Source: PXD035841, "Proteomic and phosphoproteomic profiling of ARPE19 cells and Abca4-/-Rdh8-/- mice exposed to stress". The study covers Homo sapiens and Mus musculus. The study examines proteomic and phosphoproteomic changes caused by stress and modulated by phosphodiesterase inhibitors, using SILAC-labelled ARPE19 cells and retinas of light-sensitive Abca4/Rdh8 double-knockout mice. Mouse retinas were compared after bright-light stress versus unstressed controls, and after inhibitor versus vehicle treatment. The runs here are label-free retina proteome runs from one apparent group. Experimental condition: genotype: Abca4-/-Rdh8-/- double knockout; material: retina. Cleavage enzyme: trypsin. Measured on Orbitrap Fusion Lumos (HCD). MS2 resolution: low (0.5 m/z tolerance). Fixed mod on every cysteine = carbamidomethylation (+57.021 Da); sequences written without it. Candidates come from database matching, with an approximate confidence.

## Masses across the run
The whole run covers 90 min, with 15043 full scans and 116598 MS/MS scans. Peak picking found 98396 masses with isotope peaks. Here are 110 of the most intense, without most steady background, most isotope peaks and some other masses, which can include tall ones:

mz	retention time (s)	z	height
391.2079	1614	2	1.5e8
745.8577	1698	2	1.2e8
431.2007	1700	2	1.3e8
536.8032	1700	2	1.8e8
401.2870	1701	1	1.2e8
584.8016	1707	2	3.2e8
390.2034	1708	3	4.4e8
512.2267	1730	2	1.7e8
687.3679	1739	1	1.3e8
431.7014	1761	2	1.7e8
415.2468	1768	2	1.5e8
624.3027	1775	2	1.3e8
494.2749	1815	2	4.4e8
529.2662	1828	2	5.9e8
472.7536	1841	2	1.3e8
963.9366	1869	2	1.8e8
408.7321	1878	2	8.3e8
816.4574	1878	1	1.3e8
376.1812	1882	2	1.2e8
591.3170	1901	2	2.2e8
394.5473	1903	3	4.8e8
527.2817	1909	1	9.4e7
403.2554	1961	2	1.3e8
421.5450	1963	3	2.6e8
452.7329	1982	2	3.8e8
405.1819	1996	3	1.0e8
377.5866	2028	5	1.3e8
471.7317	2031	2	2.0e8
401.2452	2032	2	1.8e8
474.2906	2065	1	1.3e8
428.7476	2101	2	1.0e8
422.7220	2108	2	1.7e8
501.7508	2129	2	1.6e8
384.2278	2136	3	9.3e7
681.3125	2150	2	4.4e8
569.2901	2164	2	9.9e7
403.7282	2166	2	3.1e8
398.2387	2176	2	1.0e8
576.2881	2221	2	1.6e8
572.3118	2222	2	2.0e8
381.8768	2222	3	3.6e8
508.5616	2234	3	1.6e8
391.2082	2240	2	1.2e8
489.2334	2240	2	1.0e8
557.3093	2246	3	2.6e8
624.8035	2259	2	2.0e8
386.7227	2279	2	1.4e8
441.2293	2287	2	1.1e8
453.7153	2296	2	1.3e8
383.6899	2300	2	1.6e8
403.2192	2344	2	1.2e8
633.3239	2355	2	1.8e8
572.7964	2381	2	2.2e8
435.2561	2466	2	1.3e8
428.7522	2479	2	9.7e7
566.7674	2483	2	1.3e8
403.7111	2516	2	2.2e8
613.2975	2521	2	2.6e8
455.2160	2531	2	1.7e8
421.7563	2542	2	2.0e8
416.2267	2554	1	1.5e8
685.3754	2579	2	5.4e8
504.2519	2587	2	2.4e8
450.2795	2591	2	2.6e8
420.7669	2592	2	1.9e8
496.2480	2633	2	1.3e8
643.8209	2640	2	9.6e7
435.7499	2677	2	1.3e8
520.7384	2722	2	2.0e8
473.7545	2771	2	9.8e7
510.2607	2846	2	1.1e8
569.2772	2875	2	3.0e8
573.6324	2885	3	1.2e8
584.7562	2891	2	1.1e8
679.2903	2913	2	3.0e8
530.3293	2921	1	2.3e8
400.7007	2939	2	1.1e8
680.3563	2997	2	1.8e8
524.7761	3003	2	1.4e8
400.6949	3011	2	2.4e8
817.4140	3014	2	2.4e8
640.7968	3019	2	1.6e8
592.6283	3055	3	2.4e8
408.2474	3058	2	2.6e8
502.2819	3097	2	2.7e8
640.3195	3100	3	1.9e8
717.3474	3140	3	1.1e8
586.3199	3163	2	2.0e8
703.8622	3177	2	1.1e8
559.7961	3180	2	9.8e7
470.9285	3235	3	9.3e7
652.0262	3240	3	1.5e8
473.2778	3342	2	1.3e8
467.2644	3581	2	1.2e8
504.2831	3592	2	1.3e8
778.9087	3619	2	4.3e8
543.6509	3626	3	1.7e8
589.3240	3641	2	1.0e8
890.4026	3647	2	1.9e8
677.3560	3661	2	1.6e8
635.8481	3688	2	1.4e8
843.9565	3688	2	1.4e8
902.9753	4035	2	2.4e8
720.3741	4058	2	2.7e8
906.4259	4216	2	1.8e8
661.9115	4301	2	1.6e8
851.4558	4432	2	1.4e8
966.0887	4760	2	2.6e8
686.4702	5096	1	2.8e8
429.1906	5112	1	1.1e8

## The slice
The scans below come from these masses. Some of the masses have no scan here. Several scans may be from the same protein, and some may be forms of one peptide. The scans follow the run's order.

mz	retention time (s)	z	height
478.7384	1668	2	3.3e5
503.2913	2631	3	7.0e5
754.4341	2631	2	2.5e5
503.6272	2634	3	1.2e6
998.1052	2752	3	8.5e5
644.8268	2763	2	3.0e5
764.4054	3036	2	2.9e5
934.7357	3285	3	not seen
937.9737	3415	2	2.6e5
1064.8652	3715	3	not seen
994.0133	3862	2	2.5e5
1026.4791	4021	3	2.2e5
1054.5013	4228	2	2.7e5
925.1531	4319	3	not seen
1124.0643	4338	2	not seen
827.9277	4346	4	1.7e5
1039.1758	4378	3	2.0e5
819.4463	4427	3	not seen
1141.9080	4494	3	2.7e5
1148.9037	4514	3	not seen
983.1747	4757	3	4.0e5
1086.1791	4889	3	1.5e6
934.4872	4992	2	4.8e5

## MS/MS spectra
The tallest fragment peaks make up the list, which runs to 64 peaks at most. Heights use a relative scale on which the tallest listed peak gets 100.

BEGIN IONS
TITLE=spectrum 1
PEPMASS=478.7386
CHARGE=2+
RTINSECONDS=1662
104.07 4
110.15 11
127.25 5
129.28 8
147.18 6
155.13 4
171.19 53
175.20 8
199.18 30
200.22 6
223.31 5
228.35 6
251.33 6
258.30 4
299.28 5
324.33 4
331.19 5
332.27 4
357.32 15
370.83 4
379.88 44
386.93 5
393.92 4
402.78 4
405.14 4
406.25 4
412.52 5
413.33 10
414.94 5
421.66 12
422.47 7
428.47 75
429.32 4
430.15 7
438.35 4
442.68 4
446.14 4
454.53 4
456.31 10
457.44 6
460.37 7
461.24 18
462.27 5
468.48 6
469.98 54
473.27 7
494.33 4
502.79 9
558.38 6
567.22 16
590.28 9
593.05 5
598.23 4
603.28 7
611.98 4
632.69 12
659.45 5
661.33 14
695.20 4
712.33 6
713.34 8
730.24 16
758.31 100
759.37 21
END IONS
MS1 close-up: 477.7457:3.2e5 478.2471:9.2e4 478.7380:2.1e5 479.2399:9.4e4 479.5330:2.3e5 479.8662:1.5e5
Candidate: TPPAEGQEK [0.99]
Fragment annotation: y1 = 147.18; a2 = 171.19; b2 = 199.18; y7++ = 379.88; y8++ = 428.47; y4 = 461.24; y4 iso1 = 462.27; precursor-H2O++ = 469.98; y5 = 590.28; y6 = 661.33; y7 = 758.31; y7 iso1 = 759.37

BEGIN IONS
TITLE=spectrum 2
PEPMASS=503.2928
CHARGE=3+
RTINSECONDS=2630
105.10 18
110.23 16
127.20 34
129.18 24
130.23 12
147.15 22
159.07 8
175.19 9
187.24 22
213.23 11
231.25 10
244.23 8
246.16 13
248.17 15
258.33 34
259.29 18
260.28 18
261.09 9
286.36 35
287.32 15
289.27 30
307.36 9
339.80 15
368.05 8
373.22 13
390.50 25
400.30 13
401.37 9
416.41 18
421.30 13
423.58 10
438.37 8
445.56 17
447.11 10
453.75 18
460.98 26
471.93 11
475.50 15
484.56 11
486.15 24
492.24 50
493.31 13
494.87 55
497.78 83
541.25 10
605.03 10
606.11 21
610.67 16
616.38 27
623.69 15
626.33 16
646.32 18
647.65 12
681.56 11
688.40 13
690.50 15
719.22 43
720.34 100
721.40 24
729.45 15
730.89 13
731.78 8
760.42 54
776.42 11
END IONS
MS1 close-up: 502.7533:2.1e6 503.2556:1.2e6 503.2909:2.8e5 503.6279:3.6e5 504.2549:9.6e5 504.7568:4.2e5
Candidate: KEGIIHTLIVDNR [0.90]
Fragment annotation: immonium H = 110.23; y1 = 175.19; b2 = 258.33; y2 = 289.27; b6++ = 339.80; b7++ = 390.50; b8++ = 447.11; y8++ = 484.56; precursor-H2O+++ = 497.78; y9++ or b5 = 541.25; b11++ = 610.67; y5 = 616.38; y12++ = 690.50; y6 = 729.45

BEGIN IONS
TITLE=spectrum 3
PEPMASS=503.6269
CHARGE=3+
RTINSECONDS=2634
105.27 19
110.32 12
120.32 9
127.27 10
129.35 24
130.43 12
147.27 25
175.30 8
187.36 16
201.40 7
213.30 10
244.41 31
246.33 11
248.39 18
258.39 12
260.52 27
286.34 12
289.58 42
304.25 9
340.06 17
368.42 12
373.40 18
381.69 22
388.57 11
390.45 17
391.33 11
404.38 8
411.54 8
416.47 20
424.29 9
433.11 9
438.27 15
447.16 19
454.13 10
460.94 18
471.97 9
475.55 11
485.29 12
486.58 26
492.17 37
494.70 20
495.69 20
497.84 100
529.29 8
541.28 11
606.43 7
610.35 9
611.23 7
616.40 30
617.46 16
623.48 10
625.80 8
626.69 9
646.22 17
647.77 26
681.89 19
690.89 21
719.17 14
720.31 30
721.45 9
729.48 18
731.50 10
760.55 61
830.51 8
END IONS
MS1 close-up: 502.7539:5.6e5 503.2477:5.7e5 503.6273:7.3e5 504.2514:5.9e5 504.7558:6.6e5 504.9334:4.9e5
Candidate: KEGIIHTLIVDNR as its M+1 isotope [0.98]
Fragment annotation: y1 = 175.30; b6++ = 340.06; b7++ = 390.45; y3 = 404.38; b8++ = 447.16; y4-H2O = 485.29; b5 or y9++ = 541.28; b11++ = 610.35; y5 = 616.40; y5 iso1 = 617.46; y11++ = 625.80; y6 = 729.48; y7 = 830.51

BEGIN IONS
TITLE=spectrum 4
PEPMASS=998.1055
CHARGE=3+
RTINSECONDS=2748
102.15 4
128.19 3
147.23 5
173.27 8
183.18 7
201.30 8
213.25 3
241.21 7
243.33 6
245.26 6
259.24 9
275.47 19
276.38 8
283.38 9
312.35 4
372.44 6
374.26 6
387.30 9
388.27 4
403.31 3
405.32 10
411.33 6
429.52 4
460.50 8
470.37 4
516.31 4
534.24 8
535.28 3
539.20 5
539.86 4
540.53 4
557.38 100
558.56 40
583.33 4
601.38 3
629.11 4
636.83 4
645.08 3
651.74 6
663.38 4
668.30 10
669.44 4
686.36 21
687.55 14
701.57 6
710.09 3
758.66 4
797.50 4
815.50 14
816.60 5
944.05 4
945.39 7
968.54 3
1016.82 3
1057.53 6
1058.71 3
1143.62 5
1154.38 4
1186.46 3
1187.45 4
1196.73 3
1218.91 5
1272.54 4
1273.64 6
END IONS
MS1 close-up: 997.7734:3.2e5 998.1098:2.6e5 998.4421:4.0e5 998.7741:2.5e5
Candidate: VTEGTIREEQEECDEELEEEPGQGAK as its M+1 isotope [0.75]; else VTEGTIR[Deamidated]EEQEECDEELEEEPGQGAK [0.10]
Fragment annotation, taking the likeliest candidate: y1 = 147.23; a2 = 173.27; b2-H2O = 183.18; y3 = 275.47; b3-H2O = 312.35; b4 = 387.30; y4 = 403.31; y5 = 460.50; b5-H2O = 470.37; y6 = 557.38; y6 iso1 = 558.56; b6-H2O = 583.33; b6 = 601.38; y7-H2O = 668.30; y7 = 686.36; b12++ = 701.57; y8-H2O = 797.50; y8 = 815.50; y8 iso1 = 816.60; y10 = 1057.53; y10 iso1 = 1058.71; b10 = 1143.62

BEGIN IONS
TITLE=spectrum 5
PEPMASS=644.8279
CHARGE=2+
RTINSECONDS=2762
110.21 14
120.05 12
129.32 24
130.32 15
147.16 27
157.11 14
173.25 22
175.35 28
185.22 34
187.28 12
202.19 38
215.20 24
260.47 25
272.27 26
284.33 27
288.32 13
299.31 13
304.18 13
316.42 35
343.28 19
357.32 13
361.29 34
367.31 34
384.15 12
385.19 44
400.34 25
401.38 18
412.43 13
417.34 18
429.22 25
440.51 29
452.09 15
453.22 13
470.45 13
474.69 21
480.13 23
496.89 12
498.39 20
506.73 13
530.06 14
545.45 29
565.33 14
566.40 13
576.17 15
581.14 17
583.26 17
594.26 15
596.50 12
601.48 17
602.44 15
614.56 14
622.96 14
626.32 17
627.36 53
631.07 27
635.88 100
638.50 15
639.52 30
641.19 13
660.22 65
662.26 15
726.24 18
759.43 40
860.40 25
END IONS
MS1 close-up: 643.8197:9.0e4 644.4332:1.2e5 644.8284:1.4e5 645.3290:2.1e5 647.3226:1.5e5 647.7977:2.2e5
Candidate: SNNLTVDQLER [0.99]
Fragment annotation: y1-H2O = 157.11; y1 = 175.35; b2-NH3 = 185.22; b2 = 202.19; a3 = 288.32; y2 = 304.18; b3 = 316.42; y3 = 417.34; b4 = 429.22; y4 = 545.45; y10++ or a6 = 601.48; precursor-H2O++ = 635.88; y5 = 660.22; y6 = 759.43; y7 = 860.40

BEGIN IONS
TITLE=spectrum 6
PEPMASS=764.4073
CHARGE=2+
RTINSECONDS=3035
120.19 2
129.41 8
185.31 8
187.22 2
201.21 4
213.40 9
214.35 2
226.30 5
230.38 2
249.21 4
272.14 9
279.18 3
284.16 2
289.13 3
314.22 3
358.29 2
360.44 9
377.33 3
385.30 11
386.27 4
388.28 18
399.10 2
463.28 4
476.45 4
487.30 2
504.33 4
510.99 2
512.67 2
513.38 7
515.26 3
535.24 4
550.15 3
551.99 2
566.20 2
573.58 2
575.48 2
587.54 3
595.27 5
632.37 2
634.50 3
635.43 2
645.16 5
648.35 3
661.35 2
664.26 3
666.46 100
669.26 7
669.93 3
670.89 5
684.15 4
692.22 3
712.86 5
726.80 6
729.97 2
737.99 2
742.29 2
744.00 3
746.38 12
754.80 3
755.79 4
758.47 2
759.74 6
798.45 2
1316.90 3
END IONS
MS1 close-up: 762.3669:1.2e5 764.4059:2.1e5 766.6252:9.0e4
Candidate: VLAESETEGVGAIPR [0.90]
Fragment annotation: a2 = 185.31; b2 = 213.40; y2 = 272.14; b3 = 284.16; y3 = 385.30; y5 = 513.38; y8 = 798.45

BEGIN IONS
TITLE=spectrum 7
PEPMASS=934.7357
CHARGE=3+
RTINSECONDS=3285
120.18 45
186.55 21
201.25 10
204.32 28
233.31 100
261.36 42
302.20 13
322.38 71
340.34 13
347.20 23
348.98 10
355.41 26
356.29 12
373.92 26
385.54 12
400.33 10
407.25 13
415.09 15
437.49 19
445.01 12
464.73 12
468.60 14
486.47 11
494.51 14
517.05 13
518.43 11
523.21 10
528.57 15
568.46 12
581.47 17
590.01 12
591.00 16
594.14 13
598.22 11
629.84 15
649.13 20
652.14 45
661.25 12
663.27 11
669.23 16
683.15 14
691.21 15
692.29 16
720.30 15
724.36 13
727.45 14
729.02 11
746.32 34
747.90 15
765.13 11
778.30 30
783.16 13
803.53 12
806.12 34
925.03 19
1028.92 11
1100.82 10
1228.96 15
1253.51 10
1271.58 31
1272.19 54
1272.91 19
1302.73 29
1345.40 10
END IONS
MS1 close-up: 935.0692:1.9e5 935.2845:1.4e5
Candidate: IFSGGDQSFSHYSSPQNCGPPDDFR [0.85]
Fragment annotation: immonium F = 120.18; a2 = 233.31; b2 = 261.36; y2 = 322.38; y6++ = 373.92; y3 = 437.49; y11++ = 652.14; y6 = 746.32; y7 = 803.53; y23++ = 1271.58; y11 = 1302.73; y24++ = 1345.40

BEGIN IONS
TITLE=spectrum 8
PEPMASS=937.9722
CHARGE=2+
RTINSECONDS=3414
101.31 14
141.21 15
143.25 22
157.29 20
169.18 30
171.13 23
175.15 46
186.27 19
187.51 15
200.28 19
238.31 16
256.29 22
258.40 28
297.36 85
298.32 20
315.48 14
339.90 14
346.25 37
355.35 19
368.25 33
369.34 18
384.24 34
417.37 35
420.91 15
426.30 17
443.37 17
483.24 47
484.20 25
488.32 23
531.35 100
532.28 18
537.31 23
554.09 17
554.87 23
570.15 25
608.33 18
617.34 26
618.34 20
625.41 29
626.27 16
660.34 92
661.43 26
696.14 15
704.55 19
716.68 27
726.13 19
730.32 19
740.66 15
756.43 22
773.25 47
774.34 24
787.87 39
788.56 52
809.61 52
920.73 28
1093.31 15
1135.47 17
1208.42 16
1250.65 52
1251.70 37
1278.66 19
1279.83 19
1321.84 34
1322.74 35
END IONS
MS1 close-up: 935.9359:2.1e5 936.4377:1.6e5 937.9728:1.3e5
Candidate: GLSPAQADSQFLENAK[Carbamyl]R [0.90]
Fragment annotation: a2 = 143.25; b2 = 171.13; y1 = 175.15; y2 = 346.25; b4 = 355.35; y3 = 417.37; b5 = 426.30; y4 = 531.35; y4 iso1 = 532.28; b6-NH3 = 537.31; b7-NH3 = 608.33; b7 = 625.41; y5 = 660.34; y5 iso1 = 661.43; y6-NH3 = 756.43; y14++ = 809.61; y10 = 1250.65; y10 iso1 = 1251.70; y11 = 1321.84; y11 iso1 = 1322.74

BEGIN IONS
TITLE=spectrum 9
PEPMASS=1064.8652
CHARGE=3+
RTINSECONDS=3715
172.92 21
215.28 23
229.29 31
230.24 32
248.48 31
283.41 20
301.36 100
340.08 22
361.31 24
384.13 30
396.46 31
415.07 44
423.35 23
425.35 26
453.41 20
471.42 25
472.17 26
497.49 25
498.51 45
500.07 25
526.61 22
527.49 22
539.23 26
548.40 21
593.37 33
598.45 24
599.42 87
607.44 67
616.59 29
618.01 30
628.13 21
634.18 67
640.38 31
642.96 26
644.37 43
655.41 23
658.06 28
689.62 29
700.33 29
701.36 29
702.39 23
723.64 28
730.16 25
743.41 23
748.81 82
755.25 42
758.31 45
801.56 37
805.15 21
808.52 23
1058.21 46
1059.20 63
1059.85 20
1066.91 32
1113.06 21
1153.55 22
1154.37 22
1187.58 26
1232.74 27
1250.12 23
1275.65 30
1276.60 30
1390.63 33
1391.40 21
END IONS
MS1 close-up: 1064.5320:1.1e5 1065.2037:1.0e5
Candidate: IDGGAGGDSGVLLTAQTITSESASTTTTTHITK as its M+1 isotope [0.40]; else IDGGAGGDSGVLLTAQ[Deamidated]TITSESASTTTTTHITK [0.30]
Fragment annotation, taking the likeliest candidate: b2 = 229.29; y2 = 248.48; y3 = 361.31; b6-H2O = 453.41; b6 = 471.42; y4 = 498.51; y5 = 599.42; y13++ = 689.62; y6 = 700.33; b17-H2O++ = 748.81; y7 = 801.56; b18-H2O++ = 805.15; y22++ = 1153.55; y25++ = 1275.65

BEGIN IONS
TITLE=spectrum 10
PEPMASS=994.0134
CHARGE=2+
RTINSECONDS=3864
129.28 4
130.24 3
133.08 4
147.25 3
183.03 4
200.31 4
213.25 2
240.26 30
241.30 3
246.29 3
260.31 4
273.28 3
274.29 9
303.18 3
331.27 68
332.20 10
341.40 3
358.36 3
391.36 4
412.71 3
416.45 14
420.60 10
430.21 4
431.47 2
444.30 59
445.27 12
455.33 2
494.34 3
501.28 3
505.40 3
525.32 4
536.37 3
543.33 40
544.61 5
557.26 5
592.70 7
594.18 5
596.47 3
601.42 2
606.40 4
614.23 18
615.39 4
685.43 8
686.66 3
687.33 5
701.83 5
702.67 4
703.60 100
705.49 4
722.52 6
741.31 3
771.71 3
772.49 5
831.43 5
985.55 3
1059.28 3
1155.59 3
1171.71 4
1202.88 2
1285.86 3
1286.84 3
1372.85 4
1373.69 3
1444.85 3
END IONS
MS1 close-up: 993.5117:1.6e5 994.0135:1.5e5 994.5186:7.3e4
Candidate: [Carbamyl]-ACGLVASNLNLKPGECLK [0.90]
Fragment annotation: y1-H2O = 129.28; y1 = 147.25; y2 = 260.31; y3 = 420.60; y5 = 606.40; y6-H2O or b7-NH3 = 685.43; y6 = 703.60; y13++ = 722.52; y7 = 831.43; y10 = 1171.71; y11 = 1285.86; y11 iso1 = 1286.84; y12 = 1372.85; y12 iso1 = 1373.69

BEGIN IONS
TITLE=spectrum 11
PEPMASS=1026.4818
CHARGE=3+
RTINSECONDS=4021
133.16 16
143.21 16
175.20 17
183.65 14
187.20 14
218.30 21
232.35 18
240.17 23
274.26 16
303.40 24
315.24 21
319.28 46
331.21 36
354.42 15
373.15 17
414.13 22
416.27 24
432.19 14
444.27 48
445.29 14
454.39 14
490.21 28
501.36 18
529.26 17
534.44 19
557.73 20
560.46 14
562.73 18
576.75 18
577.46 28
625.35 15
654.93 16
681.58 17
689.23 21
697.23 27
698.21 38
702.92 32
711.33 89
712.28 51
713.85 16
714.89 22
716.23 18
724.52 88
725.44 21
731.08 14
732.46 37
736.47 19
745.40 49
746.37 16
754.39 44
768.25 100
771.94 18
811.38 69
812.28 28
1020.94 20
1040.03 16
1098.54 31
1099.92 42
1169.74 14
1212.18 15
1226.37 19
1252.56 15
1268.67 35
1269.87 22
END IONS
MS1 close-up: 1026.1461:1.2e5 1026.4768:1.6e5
Candidate: ADQELICFSHESIICGITSVAFS[Phospho]LSGR [0.90]
Fragment annotation: y1 = 175.20; b2 = 187.20; y2 = 232.35; b3 = 315.24; y3 = 319.28; y4 = 432.19; b4 = 444.27; b4 iso1 = 445.29; y5-H3PO4 = 501.36; a5 = 529.26; y11-H3PO4++ = 560.46; y22-H3PO4++ = 1212.18; y23-H3PO4++ = 1268.67

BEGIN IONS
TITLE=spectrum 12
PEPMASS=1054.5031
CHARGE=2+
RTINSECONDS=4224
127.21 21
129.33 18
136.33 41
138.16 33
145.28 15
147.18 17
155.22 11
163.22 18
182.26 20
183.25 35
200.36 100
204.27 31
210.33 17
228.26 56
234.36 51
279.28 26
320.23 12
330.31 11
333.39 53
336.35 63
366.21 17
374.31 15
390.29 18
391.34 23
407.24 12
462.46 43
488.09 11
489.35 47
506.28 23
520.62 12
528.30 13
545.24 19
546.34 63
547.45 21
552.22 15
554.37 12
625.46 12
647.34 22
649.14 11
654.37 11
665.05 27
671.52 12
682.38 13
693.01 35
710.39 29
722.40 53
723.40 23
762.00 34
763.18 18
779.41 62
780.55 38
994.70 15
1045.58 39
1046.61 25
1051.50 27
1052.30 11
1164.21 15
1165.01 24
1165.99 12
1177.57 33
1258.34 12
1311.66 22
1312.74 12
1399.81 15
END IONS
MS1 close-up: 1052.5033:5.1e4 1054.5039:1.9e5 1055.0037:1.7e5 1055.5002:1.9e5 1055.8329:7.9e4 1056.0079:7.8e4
Candidate: QVYDGFSFIGNTGPYEVSK [0.99]
Fragment annotation: y1-H2O = 129.33; immonium Y = 136.33; y1 = 147.18; a2 = 200.36; b2-H2O = 210.33; b2 = 228.26; y2 = 234.36; y3 = 333.39; b3-NH3 = 374.31; b3 = 391.34; y4 = 462.46; b4-NH3 = 489.35; b4 = 506.28; b5-H2O = 545.24; b5-NH3 = 546.34; b5-NH3 iso1 = 547.45; y5 = 625.46; a6 = 682.38; b6 = 710.39; y6 = 722.40; y6 iso1 = 723.40; y7 = 779.41; y7 iso1 = 780.55; y9 = 994.70; precursor-H2O++ = 1045.58; y10 = 1051.50; y10 iso1 = 1052.30; y12 or b12-H2O = 1311.66

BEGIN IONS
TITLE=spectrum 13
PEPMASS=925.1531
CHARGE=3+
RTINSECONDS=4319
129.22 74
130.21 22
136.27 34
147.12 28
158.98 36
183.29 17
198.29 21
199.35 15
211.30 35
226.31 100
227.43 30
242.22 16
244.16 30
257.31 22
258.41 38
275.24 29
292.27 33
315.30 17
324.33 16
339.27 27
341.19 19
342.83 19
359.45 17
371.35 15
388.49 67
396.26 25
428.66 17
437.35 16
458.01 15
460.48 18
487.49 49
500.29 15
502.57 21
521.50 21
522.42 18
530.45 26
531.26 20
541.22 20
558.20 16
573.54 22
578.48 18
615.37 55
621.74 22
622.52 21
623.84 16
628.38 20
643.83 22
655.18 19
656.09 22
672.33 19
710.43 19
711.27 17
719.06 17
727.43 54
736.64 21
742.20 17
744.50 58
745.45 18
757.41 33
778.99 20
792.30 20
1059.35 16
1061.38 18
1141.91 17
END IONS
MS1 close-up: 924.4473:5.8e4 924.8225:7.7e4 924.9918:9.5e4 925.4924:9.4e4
Candidate: YKPIILTDDQVDQALWEEQVLQK as its M+1 isotope [0.75]; else YKPIILTDDQVDQALWEEQ[Deamidated]VLQK [0.10]
Fragment annotation, taking the likeliest candidate: y1-H2O = 129.22; immonium Y = 136.27; y1 = 147.12; immonium W = 158.98; y4++ = 244.16; y2-H2O = 257.31; y2 = 275.24; b2 = 292.27; b3-H2O or y3-NH3 = 371.35; y3 = 388.49; y7++ = 437.35; y4 = 487.49; b9++ or y8++ = 530.45; y5 or b5 = 615.37; b11++ = 643.83; b6-H2O = 710.43; y6 = 744.50; y6 iso1 = 745.45

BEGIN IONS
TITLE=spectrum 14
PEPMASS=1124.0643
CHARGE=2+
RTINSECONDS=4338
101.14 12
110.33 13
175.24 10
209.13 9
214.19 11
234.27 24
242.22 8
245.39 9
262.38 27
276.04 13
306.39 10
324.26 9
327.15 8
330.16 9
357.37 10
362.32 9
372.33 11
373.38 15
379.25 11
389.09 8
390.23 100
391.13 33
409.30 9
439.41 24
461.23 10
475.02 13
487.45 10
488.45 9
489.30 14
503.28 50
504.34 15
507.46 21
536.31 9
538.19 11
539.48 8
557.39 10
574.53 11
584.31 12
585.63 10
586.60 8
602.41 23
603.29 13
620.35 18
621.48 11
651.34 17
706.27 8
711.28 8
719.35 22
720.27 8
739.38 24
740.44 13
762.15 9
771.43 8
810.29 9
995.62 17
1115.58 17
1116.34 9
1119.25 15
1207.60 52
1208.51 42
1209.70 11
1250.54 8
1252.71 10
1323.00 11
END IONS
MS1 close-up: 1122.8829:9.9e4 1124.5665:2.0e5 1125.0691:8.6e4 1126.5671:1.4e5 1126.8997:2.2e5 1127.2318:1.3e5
Candidate: NFQIVHADDPDYIVLQFGR [0.99]
Fragment annotation: y1 = 175.24; y2-H2O = 214.19; a2 = 234.27; y3 = 379.25; b3 = 390.23; b3 iso1 = 391.13; y4-H2O = 489.30; b4 = 503.28; b4 iso1 = 504.34; b5-H2O = 584.31; b5 = 602.41; y5 = 620.35; y6 or y12++ = 719.35; b6 = 739.38; b6 iso1 = 740.44; y8 = 995.62; y10 = 1207.60; y10 iso1 = 1208.51; b11 = 1252.71

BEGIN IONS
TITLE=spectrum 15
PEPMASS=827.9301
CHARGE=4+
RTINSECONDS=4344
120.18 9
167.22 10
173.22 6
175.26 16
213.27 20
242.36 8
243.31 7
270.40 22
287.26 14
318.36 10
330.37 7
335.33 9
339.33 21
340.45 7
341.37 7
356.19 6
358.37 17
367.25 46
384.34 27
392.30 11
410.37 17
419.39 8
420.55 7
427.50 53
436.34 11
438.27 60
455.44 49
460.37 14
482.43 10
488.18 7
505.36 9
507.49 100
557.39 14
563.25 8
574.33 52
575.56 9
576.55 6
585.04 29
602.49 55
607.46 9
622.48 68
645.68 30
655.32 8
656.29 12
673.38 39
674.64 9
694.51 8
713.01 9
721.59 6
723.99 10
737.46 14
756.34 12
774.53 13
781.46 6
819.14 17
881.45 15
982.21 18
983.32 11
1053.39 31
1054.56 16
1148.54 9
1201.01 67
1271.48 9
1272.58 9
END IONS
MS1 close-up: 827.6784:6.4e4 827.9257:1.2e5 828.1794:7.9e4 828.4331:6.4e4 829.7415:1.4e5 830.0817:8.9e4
Candidate: not identified

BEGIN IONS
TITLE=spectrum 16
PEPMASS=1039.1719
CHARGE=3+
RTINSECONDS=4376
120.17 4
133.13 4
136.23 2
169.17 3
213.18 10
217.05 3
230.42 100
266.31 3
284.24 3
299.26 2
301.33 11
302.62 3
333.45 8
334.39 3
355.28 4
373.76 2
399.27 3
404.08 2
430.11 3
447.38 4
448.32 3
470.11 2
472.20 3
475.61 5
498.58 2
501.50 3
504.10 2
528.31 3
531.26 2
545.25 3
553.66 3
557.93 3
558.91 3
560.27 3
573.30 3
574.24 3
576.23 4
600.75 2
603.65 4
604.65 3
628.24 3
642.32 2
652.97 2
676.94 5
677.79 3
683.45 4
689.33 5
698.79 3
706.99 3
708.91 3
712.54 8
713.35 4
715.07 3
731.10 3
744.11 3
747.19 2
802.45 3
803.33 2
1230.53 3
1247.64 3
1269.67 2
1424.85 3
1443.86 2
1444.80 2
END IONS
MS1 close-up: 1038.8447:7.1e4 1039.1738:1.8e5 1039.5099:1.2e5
Candidate: FGEAATMEGIGAIGGTPPAFNRPAPGAEFAPN [0.60]
Fragment annotation: y1 = 133.13; y2-NH3 = 213.18; y2 = 230.42; y3-NH3 = 284.24; y3 = 301.33; y8 = 802.45; b30++ = 1443.86

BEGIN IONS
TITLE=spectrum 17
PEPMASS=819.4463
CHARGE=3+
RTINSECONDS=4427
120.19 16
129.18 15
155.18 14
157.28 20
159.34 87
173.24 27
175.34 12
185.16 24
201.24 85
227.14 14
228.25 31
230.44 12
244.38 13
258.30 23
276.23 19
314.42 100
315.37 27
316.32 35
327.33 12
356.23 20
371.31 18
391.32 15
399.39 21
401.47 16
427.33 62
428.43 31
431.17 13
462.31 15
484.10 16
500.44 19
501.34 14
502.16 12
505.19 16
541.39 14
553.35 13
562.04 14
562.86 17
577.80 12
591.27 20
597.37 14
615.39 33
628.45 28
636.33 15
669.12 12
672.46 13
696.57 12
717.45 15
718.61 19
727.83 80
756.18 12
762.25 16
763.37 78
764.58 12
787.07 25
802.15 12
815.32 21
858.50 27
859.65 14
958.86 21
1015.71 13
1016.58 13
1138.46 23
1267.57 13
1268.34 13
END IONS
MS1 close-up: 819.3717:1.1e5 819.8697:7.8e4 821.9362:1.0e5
Candidate: AELLISTVGPEECVVPFLTR[Deamidated]PK [0.90]
Fragment annotation: immonium F = 120.19; y1-H2O = 129.18; a2 = 173.24; b2 = 201.24; y2 = 244.38; b3 = 314.42; a4 = 399.39; y3 = 401.47; b4 = 427.33; y5 = 615.39; y13++ = 787.07; y18++ = 1015.71

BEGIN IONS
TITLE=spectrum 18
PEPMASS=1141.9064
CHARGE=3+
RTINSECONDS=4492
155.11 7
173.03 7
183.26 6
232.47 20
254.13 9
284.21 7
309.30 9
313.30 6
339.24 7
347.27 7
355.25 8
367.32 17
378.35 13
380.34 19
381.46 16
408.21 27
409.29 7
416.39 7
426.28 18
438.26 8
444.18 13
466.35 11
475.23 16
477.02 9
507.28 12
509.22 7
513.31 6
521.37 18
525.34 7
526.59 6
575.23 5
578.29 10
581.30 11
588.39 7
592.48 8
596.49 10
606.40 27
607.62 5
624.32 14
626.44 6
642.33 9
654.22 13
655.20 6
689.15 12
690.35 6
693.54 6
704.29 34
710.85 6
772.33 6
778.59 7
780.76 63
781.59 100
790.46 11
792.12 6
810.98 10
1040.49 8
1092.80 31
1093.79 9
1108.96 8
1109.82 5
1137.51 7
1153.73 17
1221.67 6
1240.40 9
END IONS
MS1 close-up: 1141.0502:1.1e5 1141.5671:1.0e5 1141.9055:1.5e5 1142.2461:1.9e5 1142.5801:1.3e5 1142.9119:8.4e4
Candidate: SLDGAPIGVVDQSPPGEGSVPGPGVISYTTIQDGR as its M+1 isotope [0.75]; else SLDGAPIGVVDQ[Deamidated]SPPGEGSVPGPGVISYTTIQDGR [0.10]
Fragment annotation, taking the likeliest candidate: a2 = 173.03; b2-H2O = 183.26; y3 = 347.27; b4-H2O = 355.25; b5-H2O = 426.28; b5 = 444.18; y4 = 475.23; y5 = 588.39; b7 = 654.22; b7 iso1 = 655.20; y6 = 689.15; y6 iso1 = 690.35; y13++ = 704.29; y7-H2O = 772.33; y15++ = 780.76; y7 = 790.46; y9 = 1040.49; y22++ = 1092.80; y10 = 1153.73; b13-H2O = 1221.67

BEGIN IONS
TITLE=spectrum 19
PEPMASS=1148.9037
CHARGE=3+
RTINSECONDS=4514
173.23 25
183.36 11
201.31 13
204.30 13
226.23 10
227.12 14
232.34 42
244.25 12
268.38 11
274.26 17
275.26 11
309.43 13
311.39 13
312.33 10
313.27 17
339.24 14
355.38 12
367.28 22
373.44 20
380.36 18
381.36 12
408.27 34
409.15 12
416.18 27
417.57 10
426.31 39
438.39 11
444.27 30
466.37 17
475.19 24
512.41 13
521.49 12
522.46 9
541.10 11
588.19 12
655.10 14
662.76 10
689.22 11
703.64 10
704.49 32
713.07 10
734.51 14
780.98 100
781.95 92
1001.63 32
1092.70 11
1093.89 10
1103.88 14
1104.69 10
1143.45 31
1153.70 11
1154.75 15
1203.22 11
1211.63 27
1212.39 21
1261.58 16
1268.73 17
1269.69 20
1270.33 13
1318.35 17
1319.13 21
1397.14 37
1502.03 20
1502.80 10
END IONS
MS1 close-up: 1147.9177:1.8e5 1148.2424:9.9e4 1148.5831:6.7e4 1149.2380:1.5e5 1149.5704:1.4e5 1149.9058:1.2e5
Candidate: SLDGAPIGVVDQSPPGEGSVPGPGVISYTTIQDGR, carrying a sodium ion in place of a proton (+21.982 Da) at an undetermined site [0.40]
Fragment annotation: a2 = 173.23; b2 = 201.31; y2 = 232.34; b4 = 373.44; b5-H2O = 426.31; b5 = 444.27; y4 = 475.19; y5 or b12++ = 588.19; y6 = 689.22; y15++ = 780.98; y22++ = 1092.70; y10 = 1153.70; b26++ = 1203.22; b13 = 1261.58; y25++ = 1268.73; y26++ = 1318.35

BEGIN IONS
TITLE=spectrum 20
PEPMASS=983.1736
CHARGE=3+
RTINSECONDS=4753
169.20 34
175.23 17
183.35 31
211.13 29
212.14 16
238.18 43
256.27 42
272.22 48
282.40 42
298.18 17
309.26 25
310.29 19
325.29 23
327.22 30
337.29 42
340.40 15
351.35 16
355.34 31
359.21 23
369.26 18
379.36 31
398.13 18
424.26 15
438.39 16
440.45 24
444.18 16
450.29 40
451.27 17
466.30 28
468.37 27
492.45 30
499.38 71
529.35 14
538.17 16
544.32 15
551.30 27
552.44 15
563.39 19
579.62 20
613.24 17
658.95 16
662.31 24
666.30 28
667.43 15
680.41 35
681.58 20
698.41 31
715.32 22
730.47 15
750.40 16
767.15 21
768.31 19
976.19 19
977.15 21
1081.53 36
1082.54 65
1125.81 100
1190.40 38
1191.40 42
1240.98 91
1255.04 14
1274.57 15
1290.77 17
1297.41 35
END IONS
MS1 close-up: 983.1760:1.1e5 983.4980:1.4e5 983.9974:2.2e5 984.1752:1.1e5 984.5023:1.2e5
Candidate: GPTVLTESPLPALPASAATFLMDQ[Deamidated]HEPR [0.50]; else GPTVLTESPLPALPASAATFLMDQHEPR as its M+1 isotope [0.25]
Fragment annotation, taking the likeliest candidate: y1 = 175.23; b3-H2O = 238.18; b3 = 256.27; y2 = 272.22; b4-H2O = 337.29; b4 = 355.34; a5 = 440.45; b5-H2O = 450.29; b5-H2O iso1 = 451.27; b5 = 468.37; y4 = 538.17; b6-H2O = 551.30; b7-H2O = 680.41; b7-H2O iso1 = 681.58; b7 = 698.41; y18++ = 977.15; y20++ = 1082.54; y21++ = 1125.81; y22++ = 1190.40; y23++ = 1240.98; y10 = 1274.57; y24++ = 1297.41

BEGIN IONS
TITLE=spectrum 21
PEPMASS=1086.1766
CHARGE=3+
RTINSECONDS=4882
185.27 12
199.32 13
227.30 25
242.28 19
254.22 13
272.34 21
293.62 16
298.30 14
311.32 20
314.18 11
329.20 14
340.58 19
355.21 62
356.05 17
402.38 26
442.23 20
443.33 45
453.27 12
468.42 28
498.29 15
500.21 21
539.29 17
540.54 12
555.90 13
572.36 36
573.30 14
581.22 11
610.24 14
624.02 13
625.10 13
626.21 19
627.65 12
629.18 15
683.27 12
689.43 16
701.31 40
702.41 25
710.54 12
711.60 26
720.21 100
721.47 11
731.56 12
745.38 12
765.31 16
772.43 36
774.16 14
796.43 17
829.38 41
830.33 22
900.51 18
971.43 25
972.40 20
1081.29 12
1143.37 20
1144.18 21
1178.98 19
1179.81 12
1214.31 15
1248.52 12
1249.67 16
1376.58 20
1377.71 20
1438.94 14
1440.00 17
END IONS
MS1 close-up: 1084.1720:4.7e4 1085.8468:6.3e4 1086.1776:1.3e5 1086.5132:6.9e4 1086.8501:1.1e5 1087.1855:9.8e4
Candidate: DSLGDFIEHYAQLGPSSPEQLAAGAEEGGGPR as its M+1 isotope [0.50]; else DSLGDFIEHYAQLGPSSPEQ[Deamidated]LAAGAEEGGGPR [0.20]; else DSLGDFIEHYAQ[Deamidated]LGPSSPEQLAAGAEEGGGPR [0.10]
Fragment annotation, taking the likeliest candidate: y2-H2O = 254.22; y2 = 272.34; y3-H2O = 311.32; y3 = 329.20; b4-H2O = 355.21; b4-H2O iso1 = 356.05; y5 = 443.33; y6 = 572.36; y6 iso1 = 573.30; b11++ = 625.10; y7-H2O = 683.27; y7 = 701.31; y15++ = 720.21; b13++ = 745.38; y8 = 772.43; b14++ = 774.16; y9 = 829.38; y9 iso1 = 830.33; y10 = 900.51; y11 = 971.43; b21++ = 1143.37; b22++ = 1178.98; b23++ = 1214.31; b11 = 1248.52; b12 = 1376.58; b12 iso1 = 1377.71; y15 = 1438.94

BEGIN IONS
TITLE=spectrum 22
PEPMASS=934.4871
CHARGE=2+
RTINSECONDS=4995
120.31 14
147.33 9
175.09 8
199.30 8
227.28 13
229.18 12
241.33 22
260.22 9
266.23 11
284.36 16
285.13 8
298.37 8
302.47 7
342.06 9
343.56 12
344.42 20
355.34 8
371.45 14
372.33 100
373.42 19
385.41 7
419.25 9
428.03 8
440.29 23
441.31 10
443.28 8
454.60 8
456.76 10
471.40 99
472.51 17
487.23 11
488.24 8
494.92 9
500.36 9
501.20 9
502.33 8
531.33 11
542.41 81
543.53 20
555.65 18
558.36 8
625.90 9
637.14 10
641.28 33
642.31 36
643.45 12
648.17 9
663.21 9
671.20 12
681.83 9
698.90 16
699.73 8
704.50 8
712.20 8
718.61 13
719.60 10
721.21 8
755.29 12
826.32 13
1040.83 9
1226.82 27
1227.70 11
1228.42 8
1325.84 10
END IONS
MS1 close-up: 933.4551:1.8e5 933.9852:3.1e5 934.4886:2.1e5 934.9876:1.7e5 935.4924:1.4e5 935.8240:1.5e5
Candidate: [Carbamyl]-TDLVAVWDVALSDGVHK [0.85]
Fragment annotation: y1 = 147.33; b2 = 260.22; y2-H2O = 266.23; y2 = 284.36; b3-H2O = 355.34; y4 = 440.29; b4-H2O or y9-H2O++ = 454.60; y5 = 555.65; y6 or b6 = 642.31; y10 = 1040.83; y11 or b11 = 1226.82; y12 = 1325.84

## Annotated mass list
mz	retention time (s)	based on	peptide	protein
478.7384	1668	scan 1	TPPAEGQEK	Tsnax
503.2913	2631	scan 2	KEGIIHTLIVDNR	Faim
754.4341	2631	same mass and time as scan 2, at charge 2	KEGIIHTLIVDNR	Faim
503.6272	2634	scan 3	KEGIIHTLIVDNR as its M+1 isotope	Faim
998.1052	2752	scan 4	VTEGTIREEQEECDEELEEEPGQGAK as its M+1 isotope (uncertain)	Epb41l2
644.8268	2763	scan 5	SNNLTVDQLER	Atad2b
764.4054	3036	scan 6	VLAESETEGVGAIPR	Gpr179
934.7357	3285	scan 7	IFSGGDQSFSHYSSPQNCGPPDDFR	Herc4
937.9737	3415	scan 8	GLSPAQADSQFLENAK[Carbamyl]R	Epb41l2
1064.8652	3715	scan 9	IDGGAGGDSGVLLTAQTITSESASTTTTTHITK as its M+1 isotope (only a guess)	Epb41l2, if the peptide is right
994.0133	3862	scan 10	[Carbamyl]-ACGLVASNLNLKPGECLK	Lgals1
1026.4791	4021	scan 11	ADQELICFSHESIICGITSVAFS[Phospho]LSGR	-
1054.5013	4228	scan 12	QVYDGFSFIGNTGPYEVSK	Tsnax
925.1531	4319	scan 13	YKPIILTDDQVDQALWEEQVLQK as its M+1 isotope (modification uncertain)	Timm29
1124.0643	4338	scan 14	NFQIVHADDPDYIVLQFGR	Tulp1
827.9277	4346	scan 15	no label	-
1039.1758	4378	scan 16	FGEAATMEGIGAIGGTPPAFNRPAPGAEFAPN (uncertain)	Nono (or a close relative), if the peptide is right
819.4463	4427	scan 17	AELLISTVGPEECVVPFLTR[Deamidated]PK	Mars1
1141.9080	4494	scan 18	SLDGAPIGVVDQSPPGEGSVPGPGVISYTTIQDGR as its M+1 isotope (uncertain)	Epb41l2
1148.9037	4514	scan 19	SLDGAPIGVVDQSPPGEGSVPGPGVISYTTIQDGR, carrying a sodium ion in place of a proton (+21.982 Da) at an undetermined site (only a guess)	Epb41l2, if the peptide is right
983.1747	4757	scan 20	GPTVLTESPLPALPASAATFLMDQ[Deamidated]HEPR (uncertain)	Bbs1, if the peptide is right
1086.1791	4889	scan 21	DSLGDFIEHYAQLGPSSPEQLAAGAEEGGGPR as its M+1 isotope (modification uncertain)	Purb
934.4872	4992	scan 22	[Carbamyl]-TDLVAVWDVALSDGVHK	Faim

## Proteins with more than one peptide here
- Scans 1 and 12: 2 peptides of Translin-associated protein X (Tsnax, Q9QZE7). These scans cover residues 165-173 and 223-241 of its 290 residues.
- Scans 2, 3 and 22: 2 peptides of Fas apoptotic inhibitory molecule 1 (Faim, Q9WUD8). These scans cover residues 2-18 and 160-172 of its 179 residues.
- Scans 4, 8 and 18: 3 peptides of Band 4.1-like protein 2 (Epb41l2, O70318). These scans cover residues 377-393, 543-577 and 744-769 of its 988 residues. Scans 9 and 19 may belong here too.